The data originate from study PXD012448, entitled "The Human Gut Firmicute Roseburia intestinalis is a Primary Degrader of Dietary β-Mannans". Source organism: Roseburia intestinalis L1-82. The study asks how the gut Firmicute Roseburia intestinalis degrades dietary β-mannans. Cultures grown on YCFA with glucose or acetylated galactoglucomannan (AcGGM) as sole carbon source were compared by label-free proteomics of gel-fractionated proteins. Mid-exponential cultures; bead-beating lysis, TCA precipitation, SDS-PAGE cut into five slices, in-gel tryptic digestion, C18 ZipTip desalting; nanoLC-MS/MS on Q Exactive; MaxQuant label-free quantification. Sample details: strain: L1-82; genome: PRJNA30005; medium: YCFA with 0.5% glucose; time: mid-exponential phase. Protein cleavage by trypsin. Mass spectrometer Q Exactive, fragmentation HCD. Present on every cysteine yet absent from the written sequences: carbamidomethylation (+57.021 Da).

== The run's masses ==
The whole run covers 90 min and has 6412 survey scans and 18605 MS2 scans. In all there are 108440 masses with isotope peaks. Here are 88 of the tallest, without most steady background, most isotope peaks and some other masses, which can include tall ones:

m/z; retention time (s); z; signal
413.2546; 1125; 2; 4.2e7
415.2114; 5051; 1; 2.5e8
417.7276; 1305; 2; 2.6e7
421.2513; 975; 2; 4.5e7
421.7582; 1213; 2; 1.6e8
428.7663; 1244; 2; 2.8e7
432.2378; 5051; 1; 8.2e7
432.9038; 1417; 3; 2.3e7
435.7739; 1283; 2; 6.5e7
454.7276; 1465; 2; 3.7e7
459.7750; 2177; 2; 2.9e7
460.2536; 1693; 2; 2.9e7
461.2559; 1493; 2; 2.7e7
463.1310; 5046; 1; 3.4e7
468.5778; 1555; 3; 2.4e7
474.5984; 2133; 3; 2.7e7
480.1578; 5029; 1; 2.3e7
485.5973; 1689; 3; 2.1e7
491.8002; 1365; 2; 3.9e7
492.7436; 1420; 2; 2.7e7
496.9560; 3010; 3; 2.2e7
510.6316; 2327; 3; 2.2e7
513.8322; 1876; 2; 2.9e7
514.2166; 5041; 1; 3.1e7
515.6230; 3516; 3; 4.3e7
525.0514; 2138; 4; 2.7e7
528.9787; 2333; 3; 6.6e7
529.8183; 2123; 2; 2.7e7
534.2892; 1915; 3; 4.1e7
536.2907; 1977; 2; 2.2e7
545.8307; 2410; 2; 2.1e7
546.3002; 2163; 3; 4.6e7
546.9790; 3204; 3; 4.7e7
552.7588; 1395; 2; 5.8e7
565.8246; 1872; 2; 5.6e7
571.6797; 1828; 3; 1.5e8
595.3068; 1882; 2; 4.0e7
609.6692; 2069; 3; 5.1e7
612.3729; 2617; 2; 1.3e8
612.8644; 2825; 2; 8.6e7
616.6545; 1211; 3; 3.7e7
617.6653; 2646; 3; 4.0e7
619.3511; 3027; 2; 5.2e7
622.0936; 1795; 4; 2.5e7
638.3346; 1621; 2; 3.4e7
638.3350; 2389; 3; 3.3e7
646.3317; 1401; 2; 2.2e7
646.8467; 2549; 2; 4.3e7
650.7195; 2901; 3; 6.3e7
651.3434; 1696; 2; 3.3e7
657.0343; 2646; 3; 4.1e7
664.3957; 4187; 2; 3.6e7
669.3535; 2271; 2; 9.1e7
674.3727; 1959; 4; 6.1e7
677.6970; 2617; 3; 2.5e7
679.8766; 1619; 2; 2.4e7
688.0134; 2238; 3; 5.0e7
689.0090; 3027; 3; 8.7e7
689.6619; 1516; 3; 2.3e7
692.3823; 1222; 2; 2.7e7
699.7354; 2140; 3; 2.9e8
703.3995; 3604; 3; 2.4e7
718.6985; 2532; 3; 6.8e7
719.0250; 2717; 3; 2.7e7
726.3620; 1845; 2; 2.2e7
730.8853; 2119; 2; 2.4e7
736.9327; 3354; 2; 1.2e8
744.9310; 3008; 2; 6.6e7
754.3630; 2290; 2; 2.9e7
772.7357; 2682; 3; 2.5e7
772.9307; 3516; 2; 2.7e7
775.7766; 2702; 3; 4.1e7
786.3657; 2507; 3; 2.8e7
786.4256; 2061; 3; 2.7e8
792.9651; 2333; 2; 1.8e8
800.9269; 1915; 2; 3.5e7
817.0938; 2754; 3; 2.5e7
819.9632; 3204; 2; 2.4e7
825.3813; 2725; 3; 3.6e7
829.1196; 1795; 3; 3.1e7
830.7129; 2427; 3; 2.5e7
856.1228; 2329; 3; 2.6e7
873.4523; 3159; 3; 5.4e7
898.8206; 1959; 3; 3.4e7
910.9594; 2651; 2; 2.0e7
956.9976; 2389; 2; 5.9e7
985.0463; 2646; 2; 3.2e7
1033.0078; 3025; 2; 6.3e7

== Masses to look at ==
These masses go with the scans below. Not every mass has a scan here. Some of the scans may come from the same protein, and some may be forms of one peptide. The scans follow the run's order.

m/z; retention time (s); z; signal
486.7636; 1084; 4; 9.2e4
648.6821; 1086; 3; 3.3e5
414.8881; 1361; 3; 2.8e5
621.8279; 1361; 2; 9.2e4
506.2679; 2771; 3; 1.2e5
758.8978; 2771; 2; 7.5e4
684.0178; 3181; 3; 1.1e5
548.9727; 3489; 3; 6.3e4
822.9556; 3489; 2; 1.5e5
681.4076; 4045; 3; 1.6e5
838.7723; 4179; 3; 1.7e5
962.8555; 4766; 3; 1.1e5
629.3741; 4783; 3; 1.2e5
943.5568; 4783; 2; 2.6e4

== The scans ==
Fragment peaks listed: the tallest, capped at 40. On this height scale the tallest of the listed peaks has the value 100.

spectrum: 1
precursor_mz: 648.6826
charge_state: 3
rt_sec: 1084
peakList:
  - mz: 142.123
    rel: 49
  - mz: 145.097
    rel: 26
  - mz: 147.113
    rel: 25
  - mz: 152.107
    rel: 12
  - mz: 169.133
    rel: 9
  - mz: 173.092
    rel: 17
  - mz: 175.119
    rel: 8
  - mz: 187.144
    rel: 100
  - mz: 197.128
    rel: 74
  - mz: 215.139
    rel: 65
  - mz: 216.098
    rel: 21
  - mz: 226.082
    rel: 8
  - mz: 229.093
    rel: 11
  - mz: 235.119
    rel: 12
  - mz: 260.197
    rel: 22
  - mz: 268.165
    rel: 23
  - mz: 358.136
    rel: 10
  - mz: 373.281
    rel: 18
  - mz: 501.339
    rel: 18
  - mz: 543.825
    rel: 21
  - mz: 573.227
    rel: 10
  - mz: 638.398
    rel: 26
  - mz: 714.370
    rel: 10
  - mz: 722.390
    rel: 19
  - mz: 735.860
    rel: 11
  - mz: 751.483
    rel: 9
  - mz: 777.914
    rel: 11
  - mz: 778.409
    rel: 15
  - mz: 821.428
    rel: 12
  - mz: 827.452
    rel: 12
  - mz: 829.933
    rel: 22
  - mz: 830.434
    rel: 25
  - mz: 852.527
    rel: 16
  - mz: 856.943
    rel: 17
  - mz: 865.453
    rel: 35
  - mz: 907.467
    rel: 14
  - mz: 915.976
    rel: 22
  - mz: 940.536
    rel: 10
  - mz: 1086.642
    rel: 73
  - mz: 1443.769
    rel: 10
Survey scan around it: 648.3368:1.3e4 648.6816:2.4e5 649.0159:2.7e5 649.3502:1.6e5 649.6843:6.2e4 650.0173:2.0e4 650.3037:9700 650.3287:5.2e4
Best match: ITASQNNEPHTLHQLLK (99%)
Source protein: GNAT family acetyltransferase (RIL182_03542, C7GCW3)
Marked peaks:
m/z 145.10: internal TA-CO
m/z 147.11: y1
m/z 173.09: internal TA
m/z 187.14: y3²⁺
m/z 197.13: b2-H2O
m/z 215.14: b2
m/z 216.10: internal SQ
m/z 229.09: internal NN
m/z 235.12: internal PH
m/z 260.20: y2
m/z 268.17: b3-H2O
m/z 358.14: internal NNE
m/z 373.28: y3
m/z 501.34: y4
m/z 543.83: y9²⁺
m/z 638.40: y5
m/z 714.37: internal PHTLHQ
m/z 722.39: y12²⁺
m/z 751.48: y6
m/z 821.43: y14-NH3²⁺
m/z 829.93: y14²⁺
m/z 830.43: y14²⁺ isotope
m/z 852.53: y7
m/z 856.94: y15-NH3²⁺
m/z 865.45: y15²⁺
m/z 907.47: y16-NH3²⁺
m/z 915.98: y16²⁺
m/z 1086.64: y9
m/z 1443.77: y12

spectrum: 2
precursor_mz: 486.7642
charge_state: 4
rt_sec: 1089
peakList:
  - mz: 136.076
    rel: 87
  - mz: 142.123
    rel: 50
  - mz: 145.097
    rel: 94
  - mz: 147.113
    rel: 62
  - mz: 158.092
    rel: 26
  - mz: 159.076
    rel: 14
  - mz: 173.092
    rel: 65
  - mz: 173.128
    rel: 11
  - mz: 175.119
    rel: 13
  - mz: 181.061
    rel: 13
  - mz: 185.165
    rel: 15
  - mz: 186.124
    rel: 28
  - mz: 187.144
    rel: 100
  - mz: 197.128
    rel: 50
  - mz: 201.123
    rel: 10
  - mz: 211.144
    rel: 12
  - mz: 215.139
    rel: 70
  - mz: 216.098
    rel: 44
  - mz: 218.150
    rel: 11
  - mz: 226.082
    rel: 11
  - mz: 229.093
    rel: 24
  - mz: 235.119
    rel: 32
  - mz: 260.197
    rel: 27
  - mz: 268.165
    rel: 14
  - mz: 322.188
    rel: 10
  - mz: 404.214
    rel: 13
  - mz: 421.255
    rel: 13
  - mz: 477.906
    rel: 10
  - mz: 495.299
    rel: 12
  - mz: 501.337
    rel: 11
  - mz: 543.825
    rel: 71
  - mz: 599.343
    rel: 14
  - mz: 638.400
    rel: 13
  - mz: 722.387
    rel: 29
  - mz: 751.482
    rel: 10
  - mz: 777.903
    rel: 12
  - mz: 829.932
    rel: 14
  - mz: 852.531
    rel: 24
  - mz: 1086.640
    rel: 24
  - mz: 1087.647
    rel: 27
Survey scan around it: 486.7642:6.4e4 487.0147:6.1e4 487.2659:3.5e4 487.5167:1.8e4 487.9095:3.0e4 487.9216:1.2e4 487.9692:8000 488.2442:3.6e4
Same neutral mass as scan 1, at another charge and at about the same time. Shared peaks include that scan's y4, y5, y6, y7, y9, y9²⁺, y12²⁺ and y14²⁺.
Best match: ITASQNNEPHTLHQLLK (99%)
Source protein: GNAT family acetyltransferase (RIL182_03542, C7GCW3)
Marked peaks:
m/z 145.10: internal TA-CO
m/z 147.11: y1
m/z 159.08: internal AS
m/z 173.09: internal TA
m/z 187.14: y3²⁺
m/z 197.13: b2-H2O
m/z 215.14: b2
m/z 216.10: internal SQ
m/z 229.09: internal NN
m/z 235.12: internal PH
m/z 260.20: y2
m/z 268.17: b3-H2O
m/z 495.30: y8²⁺
m/z 501.34: y4
m/z 543.83: y9²⁺
m/z 599.34: y10-H2O²⁺
m/z 638.40: y5
m/z 722.39: y12²⁺
m/z 751.48: y6
m/z 777.90: y13-NH3²⁺
m/z 829.93: y14²⁺
m/z 852.53: y7
m/z 1086.64: y9
m/z 1087.65: y9 isotope

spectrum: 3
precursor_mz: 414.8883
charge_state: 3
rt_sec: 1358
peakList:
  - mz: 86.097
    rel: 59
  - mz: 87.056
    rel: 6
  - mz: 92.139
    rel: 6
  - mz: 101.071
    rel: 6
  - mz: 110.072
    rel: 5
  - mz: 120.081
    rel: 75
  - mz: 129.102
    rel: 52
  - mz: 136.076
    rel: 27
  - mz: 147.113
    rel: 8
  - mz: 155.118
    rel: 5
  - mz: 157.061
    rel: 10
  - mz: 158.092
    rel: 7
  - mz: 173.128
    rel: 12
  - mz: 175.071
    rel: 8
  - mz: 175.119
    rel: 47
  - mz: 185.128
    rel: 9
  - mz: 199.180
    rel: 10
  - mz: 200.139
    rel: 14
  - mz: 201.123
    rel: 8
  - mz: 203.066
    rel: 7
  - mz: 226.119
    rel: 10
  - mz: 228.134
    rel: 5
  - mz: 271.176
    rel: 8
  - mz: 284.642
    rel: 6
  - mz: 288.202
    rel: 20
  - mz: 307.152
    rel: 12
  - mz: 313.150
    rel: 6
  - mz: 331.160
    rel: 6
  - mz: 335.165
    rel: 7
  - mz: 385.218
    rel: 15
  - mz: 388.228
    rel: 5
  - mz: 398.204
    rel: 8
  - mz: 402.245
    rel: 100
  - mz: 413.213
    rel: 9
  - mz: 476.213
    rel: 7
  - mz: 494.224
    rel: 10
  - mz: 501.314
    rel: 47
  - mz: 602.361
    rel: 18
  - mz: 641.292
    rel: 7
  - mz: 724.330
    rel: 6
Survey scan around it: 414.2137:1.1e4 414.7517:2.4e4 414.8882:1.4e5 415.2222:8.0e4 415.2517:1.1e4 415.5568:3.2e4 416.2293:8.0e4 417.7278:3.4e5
Best match: SDKYFTVNIR (99%)
Source protein: GNAT family acetyltransferase (RIL182_03542, C7GCW3)
Marked peaks:
m/z 86.10: imm. L/I
m/z 87.06: imm. N
m/z 120.08: imm. F
m/z 136.08: imm. Y
m/z 158.09: y1-NH3
m/z 173.13: internal TV-CO
m/z 175.07: a2
m/z 175.12: y1
m/z 200.14: internal NI-CO
m/z 201.12: internal TV
m/z 203.07: b2
m/z 228.13: internal NI
m/z 271.18: y2-NH3
m/z 288.20: y2
m/z 313.15: b3-H2O
m/z 331.16: b3
m/z 385.22: y3-NH3
m/z 402.25: y3
m/z 476.21: b4-H2O
m/z 494.22: b4
m/z 501.31: y4
m/z 602.36: y5
m/z 641.29: b5
m/z 724.33: b6-H2O

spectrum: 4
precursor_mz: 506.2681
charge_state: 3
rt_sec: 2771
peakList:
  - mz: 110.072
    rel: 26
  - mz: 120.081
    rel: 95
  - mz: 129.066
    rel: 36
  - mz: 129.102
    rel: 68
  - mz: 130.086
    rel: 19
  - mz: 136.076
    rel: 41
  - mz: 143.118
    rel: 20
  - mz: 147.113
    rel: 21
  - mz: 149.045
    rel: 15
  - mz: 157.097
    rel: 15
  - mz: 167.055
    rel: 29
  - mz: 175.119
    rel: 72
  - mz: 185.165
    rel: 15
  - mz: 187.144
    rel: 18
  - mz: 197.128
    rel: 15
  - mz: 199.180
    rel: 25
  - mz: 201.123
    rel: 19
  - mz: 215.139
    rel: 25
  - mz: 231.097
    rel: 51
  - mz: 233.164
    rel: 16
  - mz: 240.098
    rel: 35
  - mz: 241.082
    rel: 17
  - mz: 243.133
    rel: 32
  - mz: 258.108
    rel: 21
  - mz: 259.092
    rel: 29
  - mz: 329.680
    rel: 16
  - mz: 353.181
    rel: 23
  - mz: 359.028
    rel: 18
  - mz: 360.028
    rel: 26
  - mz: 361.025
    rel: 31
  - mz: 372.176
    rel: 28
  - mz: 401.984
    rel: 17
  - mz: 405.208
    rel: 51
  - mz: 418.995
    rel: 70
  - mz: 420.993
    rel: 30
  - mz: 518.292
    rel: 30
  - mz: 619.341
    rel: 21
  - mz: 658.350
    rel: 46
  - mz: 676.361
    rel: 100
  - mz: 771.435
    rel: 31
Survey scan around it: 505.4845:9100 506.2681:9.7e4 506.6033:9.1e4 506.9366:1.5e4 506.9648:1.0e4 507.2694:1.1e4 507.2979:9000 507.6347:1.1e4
Best match: EQLEEVLGTLTER (99%)
Source protein: RNA polymerase sigma factor SigA (rpoD, C7GGM6)
Marked peaks:
m/z 175.12: y1
m/z 240.10: b2-H2O
m/z 241.08: b2-NH3
m/z 258.11: b2
m/z 329.68: y6-H2O²⁺
m/z 353.18: b3-H2O
m/z 372.18: internal LEE
m/z 405.21: y3
m/z 518.29: y4
m/z 619.34: y5
m/z 658.35: y6-H2O
m/z 676.36: y6
m/z 771.44: y7-H2O

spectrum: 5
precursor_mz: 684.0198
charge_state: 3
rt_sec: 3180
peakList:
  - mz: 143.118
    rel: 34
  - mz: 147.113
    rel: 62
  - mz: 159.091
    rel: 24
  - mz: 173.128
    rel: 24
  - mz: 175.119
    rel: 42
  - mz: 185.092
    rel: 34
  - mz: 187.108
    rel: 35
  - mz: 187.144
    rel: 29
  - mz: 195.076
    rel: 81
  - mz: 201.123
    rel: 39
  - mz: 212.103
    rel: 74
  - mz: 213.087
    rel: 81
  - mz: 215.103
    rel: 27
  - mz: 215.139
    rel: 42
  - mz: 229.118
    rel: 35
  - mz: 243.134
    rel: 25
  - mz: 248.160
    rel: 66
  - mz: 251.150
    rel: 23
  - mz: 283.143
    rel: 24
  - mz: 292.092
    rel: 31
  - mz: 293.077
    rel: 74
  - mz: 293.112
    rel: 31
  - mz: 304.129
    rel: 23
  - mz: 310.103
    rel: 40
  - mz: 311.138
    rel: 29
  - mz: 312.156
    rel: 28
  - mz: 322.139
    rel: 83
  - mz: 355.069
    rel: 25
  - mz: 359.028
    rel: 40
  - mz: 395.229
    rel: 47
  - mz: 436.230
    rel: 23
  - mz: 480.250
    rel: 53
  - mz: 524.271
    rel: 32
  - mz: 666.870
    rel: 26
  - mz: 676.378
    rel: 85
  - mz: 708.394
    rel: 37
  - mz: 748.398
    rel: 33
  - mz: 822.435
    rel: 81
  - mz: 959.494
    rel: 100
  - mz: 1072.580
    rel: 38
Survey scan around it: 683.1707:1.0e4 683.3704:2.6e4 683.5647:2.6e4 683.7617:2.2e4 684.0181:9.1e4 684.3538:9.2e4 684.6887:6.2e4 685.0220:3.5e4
Best match: NPDVEYFLLHNAIEFTK (99%)
Source protein: GNAT family acetyltransferase (RIL182_03542, C7GCW3)
Marked peaks:
m/z 147.11: y1
m/z 185.09: internal PD-CO
m/z 187.11: internal DV-CO
m/z 195.08: b2-NH3
m/z 201.12: internal VE-CO
m/z 212.10: b2
m/z 213.09: internal PD
m/z 215.10: internal DV
m/z 215.14: internal IE-CO
m/z 229.12: internal VE
m/z 243.13: internal IE
m/z 248.16: y2
m/z 251.15: internal LH
m/z 283.14: internal YF-CO
m/z 293.11: internal EY
m/z 310.10: b3-NH3
m/z 311.14: internal YF
m/z 312.16: internal PDV
m/z 395.23: y3
m/z 436.23: internal LHNA
m/z 480.25: y8²⁺
m/z 524.27: y4
m/z 666.87: y11²⁺
m/z 708.39: y6
m/z 748.40: y12²⁺
m/z 822.44: y7
m/z 959.49: y8
m/z 1072.58: y9

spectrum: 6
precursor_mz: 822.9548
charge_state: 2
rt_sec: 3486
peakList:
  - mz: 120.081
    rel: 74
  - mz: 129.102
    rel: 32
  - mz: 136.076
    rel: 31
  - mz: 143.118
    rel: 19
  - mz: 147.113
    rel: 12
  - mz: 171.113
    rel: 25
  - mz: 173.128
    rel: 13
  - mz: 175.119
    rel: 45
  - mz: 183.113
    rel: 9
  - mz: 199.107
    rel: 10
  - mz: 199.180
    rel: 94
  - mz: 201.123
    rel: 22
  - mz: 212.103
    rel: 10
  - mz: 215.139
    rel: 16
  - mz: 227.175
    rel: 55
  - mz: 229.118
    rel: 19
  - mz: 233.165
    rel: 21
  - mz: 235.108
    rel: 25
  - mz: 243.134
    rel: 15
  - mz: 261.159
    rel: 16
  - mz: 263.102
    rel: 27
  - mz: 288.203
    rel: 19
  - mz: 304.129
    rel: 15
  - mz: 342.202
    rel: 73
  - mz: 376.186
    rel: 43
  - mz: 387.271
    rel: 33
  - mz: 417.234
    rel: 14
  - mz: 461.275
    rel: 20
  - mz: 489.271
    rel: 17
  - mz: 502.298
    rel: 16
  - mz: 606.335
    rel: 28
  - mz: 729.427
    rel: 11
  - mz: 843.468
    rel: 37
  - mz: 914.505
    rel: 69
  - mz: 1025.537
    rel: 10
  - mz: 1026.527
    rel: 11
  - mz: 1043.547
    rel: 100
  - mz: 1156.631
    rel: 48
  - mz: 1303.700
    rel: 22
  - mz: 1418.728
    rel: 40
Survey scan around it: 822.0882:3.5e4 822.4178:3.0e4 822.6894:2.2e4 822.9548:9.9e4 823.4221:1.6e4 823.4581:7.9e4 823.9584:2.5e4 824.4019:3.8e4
Best match: ILDFLEANNIDVLR (99%)
Source protein: RNA polymerase sigma factor SigA (rpoD, C7GGM6)
Marked peaks:
m/z 120.08: imm. F
m/z 175.12: y1
m/z 199.18: a2
m/z 201.12: internal LD-CO
m/z 215.14: internal LE-CO
m/z 227.18: b2
m/z 229.12: internal LD
m/z 233.17: internal FL-CO
m/z 235.11: internal DF-CO
m/z 243.13: internal LE
m/z 261.16: internal FL
m/z 263.10: internal DF
m/z 288.20: y2
m/z 342.20: b3
m/z 376.19: internal LDF
m/z 387.27: y3
m/z 461.28: a4
m/z 489.27: b4
m/z 502.30: y4
m/z 729.43: y6
m/z 843.47: y7
m/z 914.51: y8
m/z 1025.54: y9-H2O
m/z 1026.53: y9-NH3
m/z 1043.55: y9
m/z 1156.63: y10
m/z 1303.70: y11
m/z 1418.73: y12

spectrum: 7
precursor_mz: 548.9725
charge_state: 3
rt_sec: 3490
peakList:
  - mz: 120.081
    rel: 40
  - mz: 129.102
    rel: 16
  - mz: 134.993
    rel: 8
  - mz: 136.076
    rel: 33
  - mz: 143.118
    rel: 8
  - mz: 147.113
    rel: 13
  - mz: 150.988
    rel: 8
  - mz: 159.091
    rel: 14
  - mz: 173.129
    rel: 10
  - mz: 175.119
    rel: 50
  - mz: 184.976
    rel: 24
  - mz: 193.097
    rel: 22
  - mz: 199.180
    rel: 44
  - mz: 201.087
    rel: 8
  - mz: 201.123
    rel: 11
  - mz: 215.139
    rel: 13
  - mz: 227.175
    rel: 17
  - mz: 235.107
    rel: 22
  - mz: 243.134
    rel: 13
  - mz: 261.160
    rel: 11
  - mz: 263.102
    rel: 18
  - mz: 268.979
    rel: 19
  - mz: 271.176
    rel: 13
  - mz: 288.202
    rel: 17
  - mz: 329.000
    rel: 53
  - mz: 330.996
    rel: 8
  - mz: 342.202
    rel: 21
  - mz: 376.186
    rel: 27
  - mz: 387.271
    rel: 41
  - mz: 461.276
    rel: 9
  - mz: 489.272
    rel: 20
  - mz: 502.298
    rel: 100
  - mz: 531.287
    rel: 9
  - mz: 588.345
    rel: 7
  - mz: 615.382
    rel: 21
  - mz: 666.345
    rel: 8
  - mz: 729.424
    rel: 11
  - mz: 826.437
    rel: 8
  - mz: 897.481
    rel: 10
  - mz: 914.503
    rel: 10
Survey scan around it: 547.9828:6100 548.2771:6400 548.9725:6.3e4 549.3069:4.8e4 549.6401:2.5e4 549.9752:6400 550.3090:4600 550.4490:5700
Same neutral mass as scan 6, in a different charge state and at about the same time. The peaks in common include that scan's b3, b4, y1, y2, y3, y4, y6 and y8.
Best match: ILDFLEANNIDVLR (99%)
Source protein: RNA polymerase sigma factor SigA (rpoD, C7GGM6)
Marked peaks:
m/z 120.08: imm. F
m/z 175.12: y1
m/z 199.18: a2
m/z 201.09: internal EA
m/z 215.14: internal LE-CO
m/z 227.18: b2
m/z 235.11: internal DF-CO
m/z 243.13: internal LE
m/z 261.16: internal FL
m/z 263.10: internal DF
m/z 271.18: y2-NH3
m/z 288.20: y2
m/z 342.20: b3
m/z 376.19: internal LDF
m/z 387.27: y3
m/z 461.28: a4
m/z 489.27: b4
m/z 502.30: y4
m/z 615.38: y5
m/z 729.42: y6
m/z 826.44: y7-NH3
m/z 897.48: y8-NH3
m/z 914.50: y8

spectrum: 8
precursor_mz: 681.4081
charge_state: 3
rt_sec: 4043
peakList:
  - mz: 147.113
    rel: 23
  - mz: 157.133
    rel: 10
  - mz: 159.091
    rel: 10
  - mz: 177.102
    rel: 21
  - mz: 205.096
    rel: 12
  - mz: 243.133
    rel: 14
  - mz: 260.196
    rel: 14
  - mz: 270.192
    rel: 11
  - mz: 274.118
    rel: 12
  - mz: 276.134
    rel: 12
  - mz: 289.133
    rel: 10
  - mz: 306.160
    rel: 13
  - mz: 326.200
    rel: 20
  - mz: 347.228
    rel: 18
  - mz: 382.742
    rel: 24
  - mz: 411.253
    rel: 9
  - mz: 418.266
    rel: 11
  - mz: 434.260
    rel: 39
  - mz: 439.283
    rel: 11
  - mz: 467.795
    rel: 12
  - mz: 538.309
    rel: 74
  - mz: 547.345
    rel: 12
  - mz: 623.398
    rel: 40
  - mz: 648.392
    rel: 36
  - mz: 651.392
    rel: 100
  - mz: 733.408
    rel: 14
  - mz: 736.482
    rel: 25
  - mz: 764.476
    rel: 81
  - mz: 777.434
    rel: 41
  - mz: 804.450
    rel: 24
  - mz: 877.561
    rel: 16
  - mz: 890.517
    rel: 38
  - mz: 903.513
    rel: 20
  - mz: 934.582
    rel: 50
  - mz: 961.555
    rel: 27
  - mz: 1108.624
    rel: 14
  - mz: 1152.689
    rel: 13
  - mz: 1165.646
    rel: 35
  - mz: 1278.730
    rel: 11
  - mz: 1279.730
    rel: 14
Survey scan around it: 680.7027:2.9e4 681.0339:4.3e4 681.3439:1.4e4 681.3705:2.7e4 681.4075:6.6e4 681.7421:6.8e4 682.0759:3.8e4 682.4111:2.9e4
Best match: RIPGNILLGFALETISSLK (99%)
Source protein: GNAT family acetyltransferase (RIL182_03542, C7GCW3)
Marked peaks:
m/z 147.11: y1
m/z 177.10: internal GF-CO
m/z 205.10: internal GF
m/z 243.13: internal LE
m/z 260.20: y2
m/z 270.19: b2
m/z 276.13: internal GFA
m/z 326.20: b6²⁺
m/z 347.23: y3
m/z 382.74: b7²⁺
m/z 434.26: y4
m/z 439.28: b8²⁺
m/z 467.80: b9²⁺
m/z 538.31: b5
m/z 547.35: y5
m/z 623.40: a6
m/z 648.39: y6
m/z 651.39: b6
m/z 736.48: a7
m/z 764.48: b7
m/z 777.43: y7
m/z 877.56: b8
m/z 890.52: y8
m/z 934.58: b9
m/z 961.56: y9
m/z 1108.62: y10
m/z 1152.69: b11
m/z 1165.65: y11
m/z 1278.73: y12
m/z 1279.73: y12 isotope
Likely also present: WFATGIAGFSVVADSLSAIK, charge 3, m/z 680.70; its peaks: y4 418.27, y7 733.41, y8 804.45, y9 903.51

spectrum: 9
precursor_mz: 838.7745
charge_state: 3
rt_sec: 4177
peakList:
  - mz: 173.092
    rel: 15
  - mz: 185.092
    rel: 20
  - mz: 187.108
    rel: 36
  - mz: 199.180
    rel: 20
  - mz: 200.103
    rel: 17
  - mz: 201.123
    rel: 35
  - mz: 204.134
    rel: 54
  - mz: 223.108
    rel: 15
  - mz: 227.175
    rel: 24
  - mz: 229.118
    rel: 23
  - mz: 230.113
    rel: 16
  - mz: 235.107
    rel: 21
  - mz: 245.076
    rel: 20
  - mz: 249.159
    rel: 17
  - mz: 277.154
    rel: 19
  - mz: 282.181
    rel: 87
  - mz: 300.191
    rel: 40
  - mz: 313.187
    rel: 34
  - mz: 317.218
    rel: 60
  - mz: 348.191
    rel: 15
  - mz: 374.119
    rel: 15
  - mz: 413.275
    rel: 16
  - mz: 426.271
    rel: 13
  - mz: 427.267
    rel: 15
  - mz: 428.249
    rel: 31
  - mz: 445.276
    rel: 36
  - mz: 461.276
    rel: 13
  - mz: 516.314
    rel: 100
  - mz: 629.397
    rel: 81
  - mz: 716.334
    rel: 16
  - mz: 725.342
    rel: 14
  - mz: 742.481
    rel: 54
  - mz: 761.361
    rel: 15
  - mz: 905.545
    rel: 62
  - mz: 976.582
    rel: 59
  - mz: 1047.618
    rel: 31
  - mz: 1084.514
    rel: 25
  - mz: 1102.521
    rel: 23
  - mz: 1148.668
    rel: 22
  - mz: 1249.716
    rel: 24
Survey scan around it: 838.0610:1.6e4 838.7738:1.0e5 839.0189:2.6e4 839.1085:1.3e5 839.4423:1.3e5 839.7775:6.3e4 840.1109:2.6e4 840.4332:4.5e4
Best match: VSILDEETQSYTTAAYLIAQLGK (99%)
Source protein: GNAT family acetyltransferase (RIL182_03542, C7GCW3)
Marked peaks:
m/z 173.09: internal TA
m/z 187.11: b2
m/z 199.18: internal IL-CO
m/z 200.10: internal AQ
m/z 201.12: internal SI
m/z 204.13: y2
m/z 227.18: internal IL
m/z 229.12: internal LD
m/z 230.11: internal TQ
m/z 235.11: internal AY
m/z 245.08: internal DE
m/z 249.16: internal YL-CO
m/z 277.15: internal YL
m/z 282.18: b3-H2O
m/z 300.19: b3
m/z 313.19: internal IAQ
m/z 317.22: y3
m/z 348.19: internal AYL
m/z 374.12: internal DEE
m/z 413.28: b4
m/z 426.27: internal LIAQ
m/z 427.27: y4-H2O
m/z 428.25: y4-NH3
m/z 445.28: y4
m/z 461.28: internal AYLI
m/z 516.31: y5
m/z 629.40: y6
m/z 742.48: y7
m/z 905.55: y8
m/z 976.58: y9
m/z 1047.62: y10
m/z 1084.51: b10-H2O
m/z 1102.52: b10
m/z 1148.67: y11
m/z 1249.72: y12

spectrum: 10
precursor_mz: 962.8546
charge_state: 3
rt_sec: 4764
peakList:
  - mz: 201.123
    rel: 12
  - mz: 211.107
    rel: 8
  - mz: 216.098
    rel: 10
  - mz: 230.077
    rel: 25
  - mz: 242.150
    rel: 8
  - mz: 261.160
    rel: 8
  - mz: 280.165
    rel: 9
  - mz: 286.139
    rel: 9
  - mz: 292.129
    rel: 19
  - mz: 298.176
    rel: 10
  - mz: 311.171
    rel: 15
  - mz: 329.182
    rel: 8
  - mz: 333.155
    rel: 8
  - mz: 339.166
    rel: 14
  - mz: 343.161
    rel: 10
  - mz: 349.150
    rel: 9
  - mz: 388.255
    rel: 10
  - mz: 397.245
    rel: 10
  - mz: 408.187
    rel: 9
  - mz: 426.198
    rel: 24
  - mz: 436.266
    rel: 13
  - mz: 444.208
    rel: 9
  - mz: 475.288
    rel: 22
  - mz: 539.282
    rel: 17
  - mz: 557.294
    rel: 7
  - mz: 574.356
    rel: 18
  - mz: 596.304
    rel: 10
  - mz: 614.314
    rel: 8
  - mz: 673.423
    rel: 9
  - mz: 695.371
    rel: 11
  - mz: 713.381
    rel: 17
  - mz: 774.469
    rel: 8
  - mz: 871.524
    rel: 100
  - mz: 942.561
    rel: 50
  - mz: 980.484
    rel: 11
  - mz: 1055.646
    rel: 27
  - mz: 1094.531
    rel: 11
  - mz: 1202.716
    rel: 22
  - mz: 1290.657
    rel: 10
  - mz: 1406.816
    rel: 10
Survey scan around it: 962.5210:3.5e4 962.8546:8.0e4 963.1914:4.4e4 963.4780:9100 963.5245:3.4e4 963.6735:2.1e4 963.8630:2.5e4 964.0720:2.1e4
Best match: EVGASLGVIQSFYQGFFLAPTVVSGALK picked at isotope +1 (90%)
Source protein: Aluminum resistance protein (metB, C7GE94)
Marked peaks:
m/z 201.12: a2
m/z 211.11: b2-H2O
m/z 216.10: internal QS
m/z 242.15: internal IQ
m/z 261.16: internal FL
m/z 280.17: internal PTV-H2O
m/z 286.14: b3
m/z 292.13: internal YQ
m/z 298.18: internal PTV
m/z 311.17: internal IQS-H2O
m/z 329.18: internal IQS
m/z 333.16: internal QGF
m/z 339.17: b4-H2O
m/z 349.15: internal YQG
m/z 388.26: y4
m/z 397.25: internal PTVV
m/z 426.20: b5-H2O
m/z 436.27: y9²⁺
m/z 444.21: b5
m/z 475.29: y5
m/z 539.28: b6-H2O
m/z 557.29: b6
m/z 574.36: y6
m/z 596.30: b7-H2O
m/z 614.31: b7
m/z 673.42: y7
m/z 695.37: b8-H2O
m/z 713.38: b8
m/z 774.47: y8
m/z 871.52: y9
m/z 942.56: y10
m/z 1055.65: y11
m/z 1202.72: y12
m/z 1406.82: y14

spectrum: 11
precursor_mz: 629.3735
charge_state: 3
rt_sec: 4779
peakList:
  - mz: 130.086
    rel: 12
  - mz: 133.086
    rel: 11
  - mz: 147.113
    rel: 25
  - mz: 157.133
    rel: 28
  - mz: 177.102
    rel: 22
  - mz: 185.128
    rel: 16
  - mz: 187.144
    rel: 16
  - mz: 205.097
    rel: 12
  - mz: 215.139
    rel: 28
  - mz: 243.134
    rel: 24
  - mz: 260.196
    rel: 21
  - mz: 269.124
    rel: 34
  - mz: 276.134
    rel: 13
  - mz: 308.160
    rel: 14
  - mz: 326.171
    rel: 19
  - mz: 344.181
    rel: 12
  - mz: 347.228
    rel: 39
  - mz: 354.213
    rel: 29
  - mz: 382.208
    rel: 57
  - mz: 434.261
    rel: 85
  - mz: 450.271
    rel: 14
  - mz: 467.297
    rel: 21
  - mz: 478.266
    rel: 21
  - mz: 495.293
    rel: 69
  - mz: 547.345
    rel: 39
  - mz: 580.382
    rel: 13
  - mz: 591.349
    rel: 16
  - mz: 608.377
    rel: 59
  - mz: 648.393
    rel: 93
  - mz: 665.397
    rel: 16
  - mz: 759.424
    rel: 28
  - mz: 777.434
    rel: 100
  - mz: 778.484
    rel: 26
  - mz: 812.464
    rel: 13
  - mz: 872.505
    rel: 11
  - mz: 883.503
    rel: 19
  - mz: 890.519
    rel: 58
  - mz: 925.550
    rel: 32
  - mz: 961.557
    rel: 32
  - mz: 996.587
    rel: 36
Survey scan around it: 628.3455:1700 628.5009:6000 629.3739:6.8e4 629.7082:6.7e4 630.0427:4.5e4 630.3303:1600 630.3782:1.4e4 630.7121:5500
Relative to scan 8, this peptide measures about 156.10 Da lighter. The peaks in common include scan 8's y2, y3, y4, y5, y6, y7, y8 and y9. Moved by the same mass: that scan's b5 to 382.21 (b4 here), b6 to 495.29 (b5 here), b7 to 608.38 (b6 here), b9 to 778.48 (b8 here), b11 to 996.59 (b10 here).
Best match: IPGNILLGFALETISSLK (99%)
Source protein: GNAT family acetyltransferase (RIL182_03542, C7GCW3)
Marked peaks:
m/z 130.09: y1-NH3
m/z 147.11: y1
m/z 157.13: internal AL-CO
m/z 177.10: internal GF-CO
m/z 185.13: internal AL
m/z 187.14: internal TI-CO
m/z 205.10: internal GF
m/z 215.14: internal TI
m/z 243.13: internal LE
m/z 260.20: y2
m/z 269.12: internal PGN
m/z 276.13: internal GFA
m/z 326.17: internal LET-H2O
m/z 344.18: internal LET
m/z 347.23: y3
m/z 354.21: a4
m/z 382.21: b4
m/z 434.26: y4
m/z 467.30: a5
m/z 478.27: b5-NH3
m/z 495.29: b5
m/z 547.35: y5
m/z 580.38: a6
m/z 591.35: b6-NH3
m/z 608.38: b6
m/z 648.39: y6
m/z 759.42: y7-H2O
m/z 777.43: y7
m/z 778.48: b8
m/z 872.51: y8-H2O
m/z 890.52: y8
m/z 925.55: b9
m/z 961.56: y9
m/z 996.59: b10

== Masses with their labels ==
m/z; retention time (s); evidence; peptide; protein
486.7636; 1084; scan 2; ITASQNNEPHTLHQLLK; GNAT family acetyltransferase (C7GCW3)
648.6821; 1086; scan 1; ITASQNNEPHTLHQLLK; GNAT family acetyltransferase (C7GCW3)
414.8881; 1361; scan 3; SDKYFTVNIR; GNAT family acetyltransferase (C7GCW3)
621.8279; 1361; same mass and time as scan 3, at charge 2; SDKYFTVNIR; GNAT family acetyltransferase (C7GCW3)
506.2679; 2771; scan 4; EQLEEVLGTLTER; rpoD
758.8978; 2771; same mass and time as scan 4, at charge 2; EQLEEVLGTLTER; rpoD
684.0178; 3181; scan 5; NPDVEYFLLHNAIEFTK; GNAT family acetyltransferase (C7GCW3)
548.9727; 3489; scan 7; ILDFLEANNIDVLR; rpoD
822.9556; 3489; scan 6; ILDFLEANNIDVLR; rpoD
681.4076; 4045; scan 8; RIPGNILLGFALETISSLK; GNAT family acetyltransferase (C7GCW3)
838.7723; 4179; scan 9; VSILDEETQSYTTAAYLIAQLGK; GNAT family acetyltransferase (C7GCW3)
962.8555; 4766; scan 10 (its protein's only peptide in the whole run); EVGASLGVIQSFYQGFFLAPTVVSGALK picked at isotope +1; metB (rests on one peptide)
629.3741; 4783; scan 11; IPGNILLGFALETISSLK; GNAT family acetyltransferase (C7GCW3)
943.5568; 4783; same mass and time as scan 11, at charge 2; IPGNILLGFALETISSLK; GNAT family acetyltransferase (C7GCW3)

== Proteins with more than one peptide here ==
- Scans 1, 2, 3, 5, 8, 9 and 11: 6 peptides of GNAT family acetyltransferase (RIL182_03542, C7GCW3). These scans cover residues 2-11, 39-55, 101-123, 132-150 and 184-200 of its 202 residues.
- Scans 4, 6 and 7: 2 peptides of RNA polymerase sigma factor SigA (rpoD, C7GGM6). These scans cover residues 76-89 and 327-339 of its 397 residues.